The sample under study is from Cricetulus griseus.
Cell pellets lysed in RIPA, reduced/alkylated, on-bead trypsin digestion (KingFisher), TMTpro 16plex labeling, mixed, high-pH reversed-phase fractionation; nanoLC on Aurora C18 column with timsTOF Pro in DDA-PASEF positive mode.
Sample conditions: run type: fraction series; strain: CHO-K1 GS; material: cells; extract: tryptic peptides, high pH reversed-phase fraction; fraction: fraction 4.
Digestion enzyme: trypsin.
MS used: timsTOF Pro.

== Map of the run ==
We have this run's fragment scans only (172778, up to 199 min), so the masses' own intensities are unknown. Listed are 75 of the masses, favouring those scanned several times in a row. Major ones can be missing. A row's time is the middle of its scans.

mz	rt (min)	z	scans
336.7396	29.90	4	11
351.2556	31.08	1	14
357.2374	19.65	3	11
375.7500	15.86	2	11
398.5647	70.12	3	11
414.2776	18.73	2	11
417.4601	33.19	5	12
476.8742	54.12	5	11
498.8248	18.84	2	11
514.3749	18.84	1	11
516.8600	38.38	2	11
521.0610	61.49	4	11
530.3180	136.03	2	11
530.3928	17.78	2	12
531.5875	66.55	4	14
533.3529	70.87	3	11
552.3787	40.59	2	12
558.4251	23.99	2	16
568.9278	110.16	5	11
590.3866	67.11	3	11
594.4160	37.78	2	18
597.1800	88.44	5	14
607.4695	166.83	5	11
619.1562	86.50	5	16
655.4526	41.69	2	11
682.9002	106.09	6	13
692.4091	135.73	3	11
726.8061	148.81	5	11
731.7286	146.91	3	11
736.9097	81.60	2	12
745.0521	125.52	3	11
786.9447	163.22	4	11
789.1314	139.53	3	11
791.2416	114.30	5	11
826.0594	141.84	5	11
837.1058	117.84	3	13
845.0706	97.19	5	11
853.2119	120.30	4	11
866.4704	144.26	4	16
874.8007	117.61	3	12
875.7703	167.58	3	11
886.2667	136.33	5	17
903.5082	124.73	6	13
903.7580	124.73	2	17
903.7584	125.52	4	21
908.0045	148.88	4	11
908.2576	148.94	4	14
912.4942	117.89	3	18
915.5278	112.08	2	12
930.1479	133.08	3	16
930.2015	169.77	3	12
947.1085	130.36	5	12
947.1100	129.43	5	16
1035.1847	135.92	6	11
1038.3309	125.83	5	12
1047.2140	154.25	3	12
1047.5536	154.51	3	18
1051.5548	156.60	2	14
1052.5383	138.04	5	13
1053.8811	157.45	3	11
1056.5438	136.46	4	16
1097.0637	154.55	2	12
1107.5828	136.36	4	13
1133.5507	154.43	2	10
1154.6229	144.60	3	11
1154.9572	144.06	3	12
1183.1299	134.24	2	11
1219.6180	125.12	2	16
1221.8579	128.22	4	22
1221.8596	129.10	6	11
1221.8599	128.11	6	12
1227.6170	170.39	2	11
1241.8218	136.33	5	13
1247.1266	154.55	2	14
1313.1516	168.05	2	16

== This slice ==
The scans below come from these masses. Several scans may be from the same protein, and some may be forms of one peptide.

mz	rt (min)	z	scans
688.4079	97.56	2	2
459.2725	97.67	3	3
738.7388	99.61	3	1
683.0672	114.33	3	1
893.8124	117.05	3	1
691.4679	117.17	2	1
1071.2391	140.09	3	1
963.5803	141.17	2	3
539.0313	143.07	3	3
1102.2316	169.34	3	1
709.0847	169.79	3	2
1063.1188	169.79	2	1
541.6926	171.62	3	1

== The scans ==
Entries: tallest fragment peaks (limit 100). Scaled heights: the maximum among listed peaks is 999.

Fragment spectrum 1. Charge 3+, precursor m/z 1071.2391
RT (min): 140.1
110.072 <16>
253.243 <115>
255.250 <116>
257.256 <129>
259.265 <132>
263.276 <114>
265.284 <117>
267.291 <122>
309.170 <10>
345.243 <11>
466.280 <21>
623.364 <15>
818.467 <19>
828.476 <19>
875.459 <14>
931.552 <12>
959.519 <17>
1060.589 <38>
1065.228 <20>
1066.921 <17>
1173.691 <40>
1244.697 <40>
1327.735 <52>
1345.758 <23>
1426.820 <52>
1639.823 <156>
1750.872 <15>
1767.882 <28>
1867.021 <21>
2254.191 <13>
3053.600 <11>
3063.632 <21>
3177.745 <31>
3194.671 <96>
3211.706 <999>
Peak annotations: y(4) = 828.476, y(5) +M = 959.519, y(11) = 1639.823, y(12) +Q = 1767.882, b(5) = 818.467, b(6) +I = 931.552, b(7) +E = 1060.589, b(8) +L = 1173.691, b(9) +A = 1244.697, b(10) +T = 1345.758, y(12)-NH3 = 1750.872, b(10)-H2O = 1327.735, b(11)-H2O = 1426.820, precursor-H2O(3+) = 1065.228, precursor = 3211.706, imm(H) = 110.072
Best hit: (tmtpro)-LNATNIELATVQPGQNFHMFTK(tmtpro)E
Estimated probability: 90%

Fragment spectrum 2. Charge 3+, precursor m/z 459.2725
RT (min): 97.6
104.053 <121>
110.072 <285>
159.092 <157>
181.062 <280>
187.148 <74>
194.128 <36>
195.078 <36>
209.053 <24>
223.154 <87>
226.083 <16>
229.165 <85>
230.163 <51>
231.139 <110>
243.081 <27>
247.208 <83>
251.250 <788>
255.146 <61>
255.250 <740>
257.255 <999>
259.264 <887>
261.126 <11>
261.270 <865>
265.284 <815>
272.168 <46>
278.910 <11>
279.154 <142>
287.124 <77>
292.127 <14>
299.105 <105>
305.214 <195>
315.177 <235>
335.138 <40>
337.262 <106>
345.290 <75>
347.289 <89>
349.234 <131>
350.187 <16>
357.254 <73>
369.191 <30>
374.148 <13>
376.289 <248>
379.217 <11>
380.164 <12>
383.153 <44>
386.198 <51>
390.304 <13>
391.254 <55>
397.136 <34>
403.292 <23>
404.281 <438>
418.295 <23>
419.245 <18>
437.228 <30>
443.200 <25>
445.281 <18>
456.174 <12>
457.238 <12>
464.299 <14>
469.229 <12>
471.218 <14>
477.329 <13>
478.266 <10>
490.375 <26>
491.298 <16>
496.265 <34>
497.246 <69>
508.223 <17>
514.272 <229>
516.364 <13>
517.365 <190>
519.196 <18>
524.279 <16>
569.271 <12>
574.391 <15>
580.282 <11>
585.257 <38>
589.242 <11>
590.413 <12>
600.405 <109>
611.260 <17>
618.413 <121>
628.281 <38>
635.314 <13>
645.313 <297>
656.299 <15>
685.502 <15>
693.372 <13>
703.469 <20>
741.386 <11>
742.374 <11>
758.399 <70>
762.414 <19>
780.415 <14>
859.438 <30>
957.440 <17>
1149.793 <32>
Peak annotations: y(2) +PR = 272.168, y(4) +QN = 514.272, y(5) +M = 645.313, y(6) +I = 758.399, y(7) +T = 859.438, b(1) +(tmtpro)-V = 404.281, b(2) +I = 517.365, b(3) +T = 618.413, y(2)-NH3 = 255.146, y(3)-NH3 = 369.191, y(4)-H2O = 496.265, y(4)-NH3 = 497.246, y(5)-NH3 = 628.281, b(3)-H2O = 600.405, a(1) = 376.289, a(3) = 590.413, imm(M) = 104.053, whole tag = 305.214
Best hit: (tmtpro)-VITIMQNPR
Estimated probability: 99%

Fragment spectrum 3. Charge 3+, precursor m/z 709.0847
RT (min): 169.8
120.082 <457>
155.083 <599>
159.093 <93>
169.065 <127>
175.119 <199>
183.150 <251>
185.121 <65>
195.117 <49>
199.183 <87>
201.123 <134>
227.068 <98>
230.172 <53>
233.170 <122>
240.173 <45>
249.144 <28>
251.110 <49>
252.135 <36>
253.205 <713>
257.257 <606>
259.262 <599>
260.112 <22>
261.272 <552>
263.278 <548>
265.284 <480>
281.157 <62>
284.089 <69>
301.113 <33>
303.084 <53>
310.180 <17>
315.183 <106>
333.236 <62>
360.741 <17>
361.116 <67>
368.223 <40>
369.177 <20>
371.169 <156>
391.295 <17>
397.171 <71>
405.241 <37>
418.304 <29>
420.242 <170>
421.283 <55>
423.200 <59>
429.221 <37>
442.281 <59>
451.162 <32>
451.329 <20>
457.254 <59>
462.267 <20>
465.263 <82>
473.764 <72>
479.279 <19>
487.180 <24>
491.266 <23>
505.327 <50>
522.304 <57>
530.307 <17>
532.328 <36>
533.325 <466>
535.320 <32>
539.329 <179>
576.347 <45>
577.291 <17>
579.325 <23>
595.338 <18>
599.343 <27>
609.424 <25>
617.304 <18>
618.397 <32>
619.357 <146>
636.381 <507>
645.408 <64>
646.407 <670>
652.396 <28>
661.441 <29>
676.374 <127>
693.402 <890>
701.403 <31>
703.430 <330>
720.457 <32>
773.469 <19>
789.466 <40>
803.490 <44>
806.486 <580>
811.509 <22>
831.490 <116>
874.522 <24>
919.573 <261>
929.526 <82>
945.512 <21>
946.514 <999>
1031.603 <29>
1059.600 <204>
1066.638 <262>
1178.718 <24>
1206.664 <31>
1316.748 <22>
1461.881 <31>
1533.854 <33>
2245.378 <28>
Peak annotations: y(1) +R = 175.119, y(4) +GPL = 442.281, y(5) +P = 539.329, y(6) +P = 636.381, y(7) +G = 693.402, y(8) +I = 806.486, y(9) +L = 919.573, y(10) +F = 1066.638, b(1) +(tmtpro)-D = 420.242, b(2) +L = 533.325, b(3) +L = 646.407, b(4) +G = 703.430, b(5) +Q = 831.490, b(6) +D = 946.514, b(7) +I = 1059.600, b(8) +F = 1206.664, y(5)-NH3 = 522.304, y(6)-NH3 = 619.357, y(6)-NH3(2+) = 310.180, y(7)-NH3 = 676.374, y(8)-NH3 = 789.466, a(2) = 505.327, a(5) = 803.490, a(7) = 1031.603, GP internal = 155.083, GPP internal = 252.135, GQD internal = 301.113, PPGPL internal = 462.267, imm(F) = 120.082
Best hit: (tmtpro)-DLLGQDIFLIGPPGPLR
Estimated probability: 99%

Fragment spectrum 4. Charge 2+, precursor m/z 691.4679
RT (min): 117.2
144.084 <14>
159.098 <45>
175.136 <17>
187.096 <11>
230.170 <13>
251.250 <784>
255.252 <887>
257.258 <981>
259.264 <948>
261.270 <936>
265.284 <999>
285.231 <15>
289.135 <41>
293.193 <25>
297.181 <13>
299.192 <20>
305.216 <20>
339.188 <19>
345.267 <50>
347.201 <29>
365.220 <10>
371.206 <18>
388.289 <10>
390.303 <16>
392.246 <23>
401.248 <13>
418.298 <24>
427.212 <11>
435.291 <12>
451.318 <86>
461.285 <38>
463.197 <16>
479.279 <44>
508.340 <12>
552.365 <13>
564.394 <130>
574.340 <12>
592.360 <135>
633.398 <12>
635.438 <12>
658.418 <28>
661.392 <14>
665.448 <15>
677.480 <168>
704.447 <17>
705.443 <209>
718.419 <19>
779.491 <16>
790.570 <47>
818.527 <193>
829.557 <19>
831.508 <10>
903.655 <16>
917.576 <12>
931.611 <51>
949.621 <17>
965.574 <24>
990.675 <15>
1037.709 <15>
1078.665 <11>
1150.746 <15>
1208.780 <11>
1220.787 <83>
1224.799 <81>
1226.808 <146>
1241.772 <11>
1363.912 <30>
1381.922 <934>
Peak annotations: y(1) +K(tmtpro) = 451.318, y(2) +L = 564.394, y(3) +I = 677.480, y(4) +I = 790.570, y(5) +L = 903.655, y(6) +S = 990.675, b(1) +(tmtpro)-S = 392.246, b(2) +S = 479.279, b(3) +L = 592.360, b(4) +I = 705.443, b(5) +I = 818.527, b(6) +L = 931.611, precursor = 1381.922
Best hit: (tmtpro)-SSLIILK(tmtpro)
Estimated probability: 85%

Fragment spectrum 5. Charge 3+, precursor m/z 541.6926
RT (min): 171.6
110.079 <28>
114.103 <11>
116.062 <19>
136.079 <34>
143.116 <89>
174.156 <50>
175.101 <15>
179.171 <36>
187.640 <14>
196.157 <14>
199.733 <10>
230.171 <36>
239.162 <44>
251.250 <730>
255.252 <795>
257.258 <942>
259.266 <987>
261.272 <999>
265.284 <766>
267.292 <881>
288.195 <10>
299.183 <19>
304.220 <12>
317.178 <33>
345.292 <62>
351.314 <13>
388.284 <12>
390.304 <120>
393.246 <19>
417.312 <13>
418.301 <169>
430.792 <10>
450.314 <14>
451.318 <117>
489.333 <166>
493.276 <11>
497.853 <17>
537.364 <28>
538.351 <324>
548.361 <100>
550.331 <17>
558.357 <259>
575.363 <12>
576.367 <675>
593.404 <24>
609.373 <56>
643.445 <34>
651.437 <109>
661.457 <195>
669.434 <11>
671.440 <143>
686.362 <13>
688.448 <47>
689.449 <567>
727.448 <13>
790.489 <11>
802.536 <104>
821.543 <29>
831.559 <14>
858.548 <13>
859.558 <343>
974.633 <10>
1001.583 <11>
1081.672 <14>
Peak annotations: y(1) +K(tmtpro) = 451.318, y(2) +S = 538.351, y(3) +L = 651.437, y(5) +GL = 821.543, b(1) +(tmtpro)-I = 418.301, b(2) +A = 489.333, b(3) +S = 576.367, b(4) +L = 689.449, b(5) +L = 802.536, b(6) +G = 859.558, b(3)-H2O = 558.357, b(4)-H2O = 671.440, a(1) = 390.304, a(4) = 661.457, a(6) = 831.559
Best hit: (tmtpro)-IASLLGLLSK(tmtpro)
Estimated probability: 99%

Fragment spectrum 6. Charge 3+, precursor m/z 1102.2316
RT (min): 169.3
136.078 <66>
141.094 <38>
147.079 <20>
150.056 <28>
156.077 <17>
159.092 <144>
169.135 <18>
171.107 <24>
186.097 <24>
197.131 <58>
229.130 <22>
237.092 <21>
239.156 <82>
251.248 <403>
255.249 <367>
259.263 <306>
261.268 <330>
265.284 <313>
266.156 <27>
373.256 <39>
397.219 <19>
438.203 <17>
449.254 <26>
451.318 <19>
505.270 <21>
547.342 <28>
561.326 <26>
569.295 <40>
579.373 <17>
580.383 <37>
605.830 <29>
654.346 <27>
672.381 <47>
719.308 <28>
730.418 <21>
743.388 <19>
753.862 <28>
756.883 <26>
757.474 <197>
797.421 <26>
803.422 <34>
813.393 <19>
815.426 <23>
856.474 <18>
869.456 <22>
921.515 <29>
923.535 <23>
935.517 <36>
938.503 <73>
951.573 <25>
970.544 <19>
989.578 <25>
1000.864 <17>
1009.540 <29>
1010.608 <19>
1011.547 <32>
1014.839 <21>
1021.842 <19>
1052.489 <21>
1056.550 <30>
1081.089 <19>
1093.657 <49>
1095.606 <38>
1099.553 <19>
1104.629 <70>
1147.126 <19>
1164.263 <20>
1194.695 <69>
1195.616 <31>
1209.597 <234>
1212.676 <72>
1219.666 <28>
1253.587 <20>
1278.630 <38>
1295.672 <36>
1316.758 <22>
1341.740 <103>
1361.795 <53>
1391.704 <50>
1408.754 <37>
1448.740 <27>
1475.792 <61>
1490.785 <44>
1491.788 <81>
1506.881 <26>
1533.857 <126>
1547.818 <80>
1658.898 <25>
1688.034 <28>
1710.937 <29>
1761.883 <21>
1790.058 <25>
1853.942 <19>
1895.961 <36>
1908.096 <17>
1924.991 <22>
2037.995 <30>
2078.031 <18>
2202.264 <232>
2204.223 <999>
Peak annotations: y(1) +K(tmtpro) = 451.318, y(2) +Q = 579.373, y(6) = 938.503, y(7) +A = 1009.540, y(7)(2+) = 505.270, y(8)(2+) +Q = 569.295, y(10) +TG = 1295.672, y(11) +I = 1408.754, b(2) +(tmtpro)-EL = 547.342, b(4) +PL = 757.474, b(8) = 1212.676, b(10) +FM = 1490.785, b(11) +G = 1547.818, y(10)-NH3 = 1278.630, y(11)-NH3 = 1391.704, b(9)-H2O = 1341.740, imm(Y) = 136.078, imm(W) = 159.092
Best hit: (tmtpro)-ELPLPEQTFMGYWITGQAGNGMQK(tmtpro)
Estimated probability: 99%

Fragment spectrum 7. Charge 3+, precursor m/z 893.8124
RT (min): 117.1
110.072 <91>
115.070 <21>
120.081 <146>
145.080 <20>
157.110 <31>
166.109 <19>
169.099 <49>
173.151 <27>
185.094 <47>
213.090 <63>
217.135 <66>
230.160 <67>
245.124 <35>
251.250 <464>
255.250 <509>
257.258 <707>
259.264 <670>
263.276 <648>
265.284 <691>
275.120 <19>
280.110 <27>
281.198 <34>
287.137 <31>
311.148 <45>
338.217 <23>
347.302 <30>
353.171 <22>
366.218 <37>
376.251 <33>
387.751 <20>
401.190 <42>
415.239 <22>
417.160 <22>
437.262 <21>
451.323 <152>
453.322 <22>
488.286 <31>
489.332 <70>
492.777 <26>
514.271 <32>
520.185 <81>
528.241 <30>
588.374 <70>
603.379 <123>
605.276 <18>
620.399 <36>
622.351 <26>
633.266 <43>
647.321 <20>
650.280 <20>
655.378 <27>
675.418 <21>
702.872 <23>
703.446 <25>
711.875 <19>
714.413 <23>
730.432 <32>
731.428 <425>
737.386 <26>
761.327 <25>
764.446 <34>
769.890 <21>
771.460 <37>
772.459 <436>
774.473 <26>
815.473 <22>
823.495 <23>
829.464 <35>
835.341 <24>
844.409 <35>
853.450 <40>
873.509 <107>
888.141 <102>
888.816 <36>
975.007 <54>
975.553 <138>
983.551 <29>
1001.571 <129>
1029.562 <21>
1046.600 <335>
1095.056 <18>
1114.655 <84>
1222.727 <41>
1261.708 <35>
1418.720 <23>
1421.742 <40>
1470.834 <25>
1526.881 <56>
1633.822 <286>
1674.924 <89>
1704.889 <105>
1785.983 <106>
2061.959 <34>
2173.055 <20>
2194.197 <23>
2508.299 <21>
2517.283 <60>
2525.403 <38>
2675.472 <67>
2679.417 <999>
Peak annotations: y(1) +K(tmtpro) = 451.323, y(2) +H = 588.374, y(3) +S = 675.418, y(4) +P = 772.459, y(5) +T = 873.509, y(5)(2+) = 437.262, y(6) +Q = 1001.571, y(7) +I = 1114.655, y(8) +F = 1261.708, y(9) +C(cam) = 1421.742, y(11) +PD = 1633.822, y(12) +A = 1704.889, y(14)(2+) +PF = 975.007, b(1) +(tmtpro)-A = 376.251, b(2) +I = 489.332, b(3) +N = 603.379, b(4) +Q = 731.428, b(6) +PF = 975.553, b(7) +A = 1046.600, b(10) +PDC(cam) = 1418.720, y(6)-H2O = 983.551, y(6)-NH3(2+) = 492.777, y(8)-H2O(2+) = 622.351, y(9)-NH3(2+) = 702.872, y(12)-NH3(2+) = 844.409, y(16)-H2O = 2173.055, b(4)-NH3 = 714.413, b(7)-NH3 = 1029.562, a(4) = 703.446, precursor-NH3(3+) = 888.141, precursor = 2679.417, PDC(cam)F internal = 520.185, PFAPD internal = 528.241, PDC(cam)FI internal = 633.266, PDC(cam)FIQ internal = 761.327, imm(H) = 110.072, imm(F) = 120.081
Best hit: (tmtpro)-AINQPFAPDC(cam)FIQTPSHK(tmtpro)
Estimated probability: 99%

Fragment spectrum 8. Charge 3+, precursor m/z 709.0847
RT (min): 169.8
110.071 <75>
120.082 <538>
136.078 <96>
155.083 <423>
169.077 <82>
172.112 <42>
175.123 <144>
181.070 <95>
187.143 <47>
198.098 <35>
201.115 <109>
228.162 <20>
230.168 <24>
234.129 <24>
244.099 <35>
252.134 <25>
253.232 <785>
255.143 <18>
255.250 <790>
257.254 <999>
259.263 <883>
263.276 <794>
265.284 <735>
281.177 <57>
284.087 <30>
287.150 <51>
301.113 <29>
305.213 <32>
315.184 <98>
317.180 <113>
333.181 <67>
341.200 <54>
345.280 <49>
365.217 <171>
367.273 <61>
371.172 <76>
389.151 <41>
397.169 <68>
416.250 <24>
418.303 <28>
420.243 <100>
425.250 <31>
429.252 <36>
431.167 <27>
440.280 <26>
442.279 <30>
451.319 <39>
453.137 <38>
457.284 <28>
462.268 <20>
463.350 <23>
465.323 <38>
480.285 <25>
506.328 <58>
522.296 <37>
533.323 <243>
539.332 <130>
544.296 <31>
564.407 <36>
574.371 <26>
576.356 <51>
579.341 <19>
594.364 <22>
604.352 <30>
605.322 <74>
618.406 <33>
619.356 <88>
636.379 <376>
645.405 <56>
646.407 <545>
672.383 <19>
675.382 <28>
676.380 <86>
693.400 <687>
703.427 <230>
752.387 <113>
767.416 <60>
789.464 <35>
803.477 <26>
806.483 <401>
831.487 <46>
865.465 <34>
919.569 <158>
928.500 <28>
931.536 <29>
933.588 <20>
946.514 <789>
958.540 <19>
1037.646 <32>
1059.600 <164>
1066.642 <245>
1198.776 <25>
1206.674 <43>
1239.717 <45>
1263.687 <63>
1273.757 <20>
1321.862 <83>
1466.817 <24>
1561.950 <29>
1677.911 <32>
Same precursor as scan 3 and at about the same time. Recurring here: that scan's b(8), y(4), y(5), y(6), y(7), y(8), y(9) and y(10).
Peak annotations: y(4) = 442.279, y(5) +P = 539.332, y(6) +P = 636.379, y(7) +G = 693.400, y(8) +I = 806.483, y(9) +L = 919.569, y(10) +F = 1066.642, b(1) +(tmtpro)-D = 420.243, b(2) +L = 533.323, b(3) +L = 646.407, b(4) +G = 703.427, b(5) +Q = 831.487, b(6) +D = 946.514, b(7) +I = 1059.600, b(8) +F = 1206.674, y(4)-NH3 = 425.250, y(5)-NH3 = 522.296, y(6)-NH3 = 619.356, y(7)-NH3 = 676.380, y(8)-NH3 = 789.464, b(6)-H2O = 928.500, a(3) = 618.406, GPP internal = 252.134, GQD internal = 301.113, IGPP internal = 365.217, PPGPL internal = 462.268, imm(F) = 120.082, whole tag = 305.213
Best hit: (tmtpro)-DLLGQDIFLIGPPGPLR
Estimated probability: 99%

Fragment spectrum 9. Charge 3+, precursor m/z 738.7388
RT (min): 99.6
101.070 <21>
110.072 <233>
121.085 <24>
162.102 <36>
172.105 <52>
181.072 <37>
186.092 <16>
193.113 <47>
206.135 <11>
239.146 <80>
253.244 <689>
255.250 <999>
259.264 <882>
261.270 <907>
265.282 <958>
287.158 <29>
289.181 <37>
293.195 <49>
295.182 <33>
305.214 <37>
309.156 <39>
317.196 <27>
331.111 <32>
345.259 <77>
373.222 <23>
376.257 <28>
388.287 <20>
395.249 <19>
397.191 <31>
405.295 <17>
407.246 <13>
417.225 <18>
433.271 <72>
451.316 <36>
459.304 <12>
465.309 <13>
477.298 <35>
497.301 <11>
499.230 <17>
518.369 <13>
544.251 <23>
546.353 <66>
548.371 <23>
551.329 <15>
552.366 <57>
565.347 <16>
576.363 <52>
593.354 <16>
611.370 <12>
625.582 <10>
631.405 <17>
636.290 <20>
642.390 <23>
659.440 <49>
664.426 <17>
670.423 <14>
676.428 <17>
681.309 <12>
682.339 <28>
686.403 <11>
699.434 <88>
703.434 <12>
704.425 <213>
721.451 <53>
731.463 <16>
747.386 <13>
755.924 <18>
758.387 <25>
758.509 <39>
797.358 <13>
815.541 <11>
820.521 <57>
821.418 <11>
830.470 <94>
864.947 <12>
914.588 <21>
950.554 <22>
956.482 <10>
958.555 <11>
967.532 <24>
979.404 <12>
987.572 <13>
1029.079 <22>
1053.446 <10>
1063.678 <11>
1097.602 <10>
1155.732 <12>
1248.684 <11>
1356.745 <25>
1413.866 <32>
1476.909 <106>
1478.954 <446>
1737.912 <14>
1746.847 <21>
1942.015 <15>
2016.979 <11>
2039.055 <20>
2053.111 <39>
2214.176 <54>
Peak annotations: y(1) +K(tmtpro) = 451.316, y(2) +T = 552.366, y(3) +F = 699.434, y(4) +M = 830.470, y(5) +H = 967.532, y(12) = 1737.912, b(2) +(tmtpro)-AT = 477.298, b(3) +V = 576.363, b(4) +Q = 704.425, b(11)(2+) = 758.387, b(13)-NH3 = 1746.847, a(3) = 548.371, a(4) = 676.428, imm(Q) = 101.070, imm(H) = 110.072, whole tag = 305.214
Best hit: (tmtpro)-ATVQPGQNFHMFTK(tmtpro)
Estimated probability: 90%

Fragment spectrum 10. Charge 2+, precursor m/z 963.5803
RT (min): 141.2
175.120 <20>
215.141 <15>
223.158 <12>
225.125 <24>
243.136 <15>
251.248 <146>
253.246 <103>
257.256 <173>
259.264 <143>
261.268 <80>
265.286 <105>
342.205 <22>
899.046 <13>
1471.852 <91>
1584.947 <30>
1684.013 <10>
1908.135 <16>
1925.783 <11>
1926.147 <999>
Peak annotations: y(1) +R = 175.120, y(9) = 1471.852, y(10) +I = 1584.947, y(11) +V = 1684.013, y(12)(2+) +L = 899.046, b(2) +(ac)-SL = 243.136, b(3) +V = 342.205, b(2)-H2O = 225.125, a(2) = 215.141, precursor = 1926.147
Best hit: (ac)-SLVIPEK(tmtpro)FQHILR
Estimated probability: 90%

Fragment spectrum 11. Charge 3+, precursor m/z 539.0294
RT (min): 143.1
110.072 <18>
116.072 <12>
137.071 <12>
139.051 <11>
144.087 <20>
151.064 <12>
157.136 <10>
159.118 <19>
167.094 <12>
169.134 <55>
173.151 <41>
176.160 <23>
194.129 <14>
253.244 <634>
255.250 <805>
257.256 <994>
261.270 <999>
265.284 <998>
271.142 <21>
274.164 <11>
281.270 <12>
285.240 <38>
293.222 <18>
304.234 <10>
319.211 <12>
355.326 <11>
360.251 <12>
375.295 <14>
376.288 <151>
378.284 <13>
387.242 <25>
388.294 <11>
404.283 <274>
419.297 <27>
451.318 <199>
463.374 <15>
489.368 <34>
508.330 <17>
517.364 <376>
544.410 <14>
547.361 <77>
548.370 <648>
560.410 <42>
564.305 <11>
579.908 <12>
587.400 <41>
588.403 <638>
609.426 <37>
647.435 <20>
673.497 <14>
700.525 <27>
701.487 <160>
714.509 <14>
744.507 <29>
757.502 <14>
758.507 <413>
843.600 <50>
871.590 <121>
Peak annotations: y(1) +K(tmtpro) = 451.318, y(2) +P = 548.370, y(3) +V = 647.435, b(1) +(tmtpro)-V = 404.283, b(2) +I = 517.364, b(3) +A = 588.403, b(4) +L = 701.487, b(5) +G = 758.507, b(6) +L = 871.590, a(1) = 376.288, a(2) = 489.368, a(3) = 560.410, a(6) = 843.600
Best hit: (tmtpro)-VIALGLPVPK(tmtpro)
Estimated probability: 99%

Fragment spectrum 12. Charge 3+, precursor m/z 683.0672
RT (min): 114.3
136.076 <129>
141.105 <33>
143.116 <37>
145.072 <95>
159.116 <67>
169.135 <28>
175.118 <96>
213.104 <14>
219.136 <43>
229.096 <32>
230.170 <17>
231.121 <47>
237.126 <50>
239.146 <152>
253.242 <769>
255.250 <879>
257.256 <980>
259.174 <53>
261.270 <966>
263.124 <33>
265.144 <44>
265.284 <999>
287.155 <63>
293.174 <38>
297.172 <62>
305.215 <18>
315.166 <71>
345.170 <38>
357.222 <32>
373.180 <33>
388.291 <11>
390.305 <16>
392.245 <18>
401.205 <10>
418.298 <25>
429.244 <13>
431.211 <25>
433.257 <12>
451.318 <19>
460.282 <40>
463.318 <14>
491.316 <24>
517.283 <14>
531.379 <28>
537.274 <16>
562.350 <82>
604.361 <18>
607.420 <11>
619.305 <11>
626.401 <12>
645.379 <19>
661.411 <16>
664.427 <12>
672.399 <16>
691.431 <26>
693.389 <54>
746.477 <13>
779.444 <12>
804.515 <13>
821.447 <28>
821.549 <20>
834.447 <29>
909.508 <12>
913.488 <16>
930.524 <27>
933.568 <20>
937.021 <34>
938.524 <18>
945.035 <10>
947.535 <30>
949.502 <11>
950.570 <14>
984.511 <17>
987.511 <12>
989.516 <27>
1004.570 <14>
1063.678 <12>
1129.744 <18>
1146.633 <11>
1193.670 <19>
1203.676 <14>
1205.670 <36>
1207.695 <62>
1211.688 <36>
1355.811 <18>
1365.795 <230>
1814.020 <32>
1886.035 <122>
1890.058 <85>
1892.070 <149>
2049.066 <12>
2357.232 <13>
Peak annotations: y(1) +R = 175.118, y(2) +K(tmtpro) = 607.420, y(4) +LT = 821.549, y(6) +LE = 1063.678, b(1) +(tmtpro)-S = 392.245, b(2) +V = 491.316, b(3) +A = 562.350, b(4) +M = 693.389, b(5) +Q = 821.447, b(6) +Y = 984.511, y(5)-NH3 = 933.568, a(2) = 463.318, imm(Y) = 136.076, whole tag = 305.215
Best hit: (tmtpro)-SVAMQYLELTK(tmtpro)R
Estimated probability: 90%

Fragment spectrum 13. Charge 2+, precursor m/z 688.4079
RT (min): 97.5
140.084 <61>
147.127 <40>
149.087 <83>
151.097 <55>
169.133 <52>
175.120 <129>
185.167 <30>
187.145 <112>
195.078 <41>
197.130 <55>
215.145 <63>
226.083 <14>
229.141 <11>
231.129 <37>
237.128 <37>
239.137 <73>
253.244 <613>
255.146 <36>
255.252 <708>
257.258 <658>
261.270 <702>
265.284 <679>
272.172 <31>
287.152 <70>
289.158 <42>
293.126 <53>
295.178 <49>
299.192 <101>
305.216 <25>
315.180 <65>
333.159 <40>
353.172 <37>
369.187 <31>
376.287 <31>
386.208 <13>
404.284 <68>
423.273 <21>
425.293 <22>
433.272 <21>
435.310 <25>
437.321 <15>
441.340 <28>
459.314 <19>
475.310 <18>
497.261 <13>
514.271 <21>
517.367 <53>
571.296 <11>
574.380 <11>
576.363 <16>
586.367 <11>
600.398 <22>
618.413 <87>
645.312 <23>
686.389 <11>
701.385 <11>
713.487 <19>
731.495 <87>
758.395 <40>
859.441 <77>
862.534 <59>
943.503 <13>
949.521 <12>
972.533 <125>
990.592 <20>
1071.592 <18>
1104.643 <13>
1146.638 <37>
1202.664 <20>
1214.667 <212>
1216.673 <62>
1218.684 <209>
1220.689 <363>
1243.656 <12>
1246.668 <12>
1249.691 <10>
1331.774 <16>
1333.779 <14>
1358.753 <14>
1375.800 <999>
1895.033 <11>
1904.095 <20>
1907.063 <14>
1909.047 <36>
The same neutral mass as scan 2, at another charge and at about the same time. The peaks in common include that scan's b(1), b(2), b(3), y(2), y(4), y(5), y(6) and y(7).
Peak annotations: y(1) +R = 175.120, y(2) +P = 272.172, y(3) +N = 386.208, y(4) +Q = 514.271, y(5) +M = 645.312, y(6) +I = 758.395, y(7) +T = 859.441, y(8) +I = 972.533, b(1) +(tmtpro)-V = 404.284, b(2) +I = 517.367, b(3) +T = 618.413, b(4) +I = 731.495, b(5) +M = 862.534, b(6) +Q = 990.592, b(7) +N = 1104.643, y(2)-NH3 = 255.146, y(3)-NH3 = 369.187, b(3)-H2O = 600.398, b(4)-H2O = 713.487, a(1) = 376.287, precursor = 1375.800, whole tag = 305.216
Best hit: (tmtpro)-VITIMQNPR
Estimated probability: 90%

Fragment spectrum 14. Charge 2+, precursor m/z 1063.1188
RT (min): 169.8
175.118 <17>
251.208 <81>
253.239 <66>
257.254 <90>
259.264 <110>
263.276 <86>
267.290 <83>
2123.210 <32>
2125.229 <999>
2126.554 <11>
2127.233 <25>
Peak annotations: y(1) +R = 175.118, precursor = 2125.229
Best hit: (tmtpro)-DLLGQDIFLIGPPGPLR
Estimated probability: 60%

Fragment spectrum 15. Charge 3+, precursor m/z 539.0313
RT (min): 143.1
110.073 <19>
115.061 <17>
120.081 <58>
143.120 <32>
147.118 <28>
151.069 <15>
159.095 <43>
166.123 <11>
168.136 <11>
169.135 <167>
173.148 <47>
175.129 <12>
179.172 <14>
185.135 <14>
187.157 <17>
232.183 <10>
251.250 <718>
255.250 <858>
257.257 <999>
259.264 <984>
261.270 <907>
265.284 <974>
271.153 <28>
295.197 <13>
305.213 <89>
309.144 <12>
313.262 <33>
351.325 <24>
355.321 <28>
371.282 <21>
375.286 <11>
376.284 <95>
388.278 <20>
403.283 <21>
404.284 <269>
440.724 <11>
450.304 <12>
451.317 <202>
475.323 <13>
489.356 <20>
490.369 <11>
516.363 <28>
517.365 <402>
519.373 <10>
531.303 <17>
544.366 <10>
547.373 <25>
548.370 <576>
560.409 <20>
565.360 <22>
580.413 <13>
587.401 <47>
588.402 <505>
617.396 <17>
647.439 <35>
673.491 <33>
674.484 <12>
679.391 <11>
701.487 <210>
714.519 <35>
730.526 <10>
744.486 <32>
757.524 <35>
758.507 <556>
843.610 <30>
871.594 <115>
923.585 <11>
Same precursor as scan 11 and at about the same time. Shared peaks include scan 11's b(2), b(3), b(4), b(5), b(6), y(1), y(2) and y(3).
Peak annotations: y(1) +K(tmtpro) = 451.317, y(2) +P = 548.370, y(3) +V = 647.439, y(4) +P = 744.486, b(1) +(tmtpro)-V = 404.284, b(2) +I = 517.365, b(3) +A = 588.402, b(4) +L = 701.487, b(5) +G = 758.507, b(6) +L = 871.594, a(1) = 376.284, a(3) = 560.409, a(4) = 673.491, whole tag = 305.213
Best hit: (tmtpro)-VIALGLPVPK(tmtpro)
Estimated probability: 99%

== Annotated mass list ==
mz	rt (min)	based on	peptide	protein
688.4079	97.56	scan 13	(tmtpro)-VITIMQNPR	Rps18
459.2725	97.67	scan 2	(tmtpro)-VITIMQNPR	Rps18
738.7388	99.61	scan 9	(tmtpro)-ATVQPGQNFHMFTK(tmtpro)	Psma5
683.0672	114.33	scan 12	(tmtpro)-SVAMQYLELTK(tmtpro)R	Vwa8
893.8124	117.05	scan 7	(tmtpro)-AINQPFAPDC(cam)FIQTPSHK(tmtpro)	Vwa8
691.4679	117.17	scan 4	(tmtpro)-SSLIILK(tmtpro)	Psma5
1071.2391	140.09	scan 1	(tmtpro)-LNATNIELATVQPGQNFHMFTK(tmtpro)E	Psma5
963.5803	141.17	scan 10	(ac)-SLVIPEK(tmtpro)FQHILR	Rps18
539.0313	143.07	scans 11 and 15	(tmtpro)-VIALGLPVPK(tmtpro)	Vwa8
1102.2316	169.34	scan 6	(tmtpro)-ELPLPEQTFMGYWITGQAGNGMQK(tmtpro)	Vwa8
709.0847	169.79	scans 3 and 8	(tmtpro)-DLLGQDIFLIGPPGPLR	Vwa8
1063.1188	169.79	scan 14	(tmtpro)-DLLGQDIFLIGPPGPLR (uncertain)	Vwa8, if the peptide is right
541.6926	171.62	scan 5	(tmtpro)-IASLLGLLSK(tmtpro)	Integrator complex subunit 4 (A0A8C2MEJ2)

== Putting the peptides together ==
- Scans 1, 4 and 9: 3 peptides of Proteasome subunit alpha type (Psma5, A0A061IPM3). These scans cover residues 197-203 and 210-232 of its 241 residues.
- Scans 2, 10 and 13: 2 peptides of Small ribosomal subunit protein uS13 (Rps18, A0A3L7IKU4). These scans cover residues 2-14 and 67-75 of its 152 residues.
- Scans 3, 6, 7, 8, 11, 12 and 15: 5 peptides of von Willebrand factor A domain-containing protein 8 (Vwa8, G3HGT4). These scans cover residues 99-115, 117-128, 237-246, 410-427 and 1038-1061 of its 1905 residues. Scan 14 may belong here too.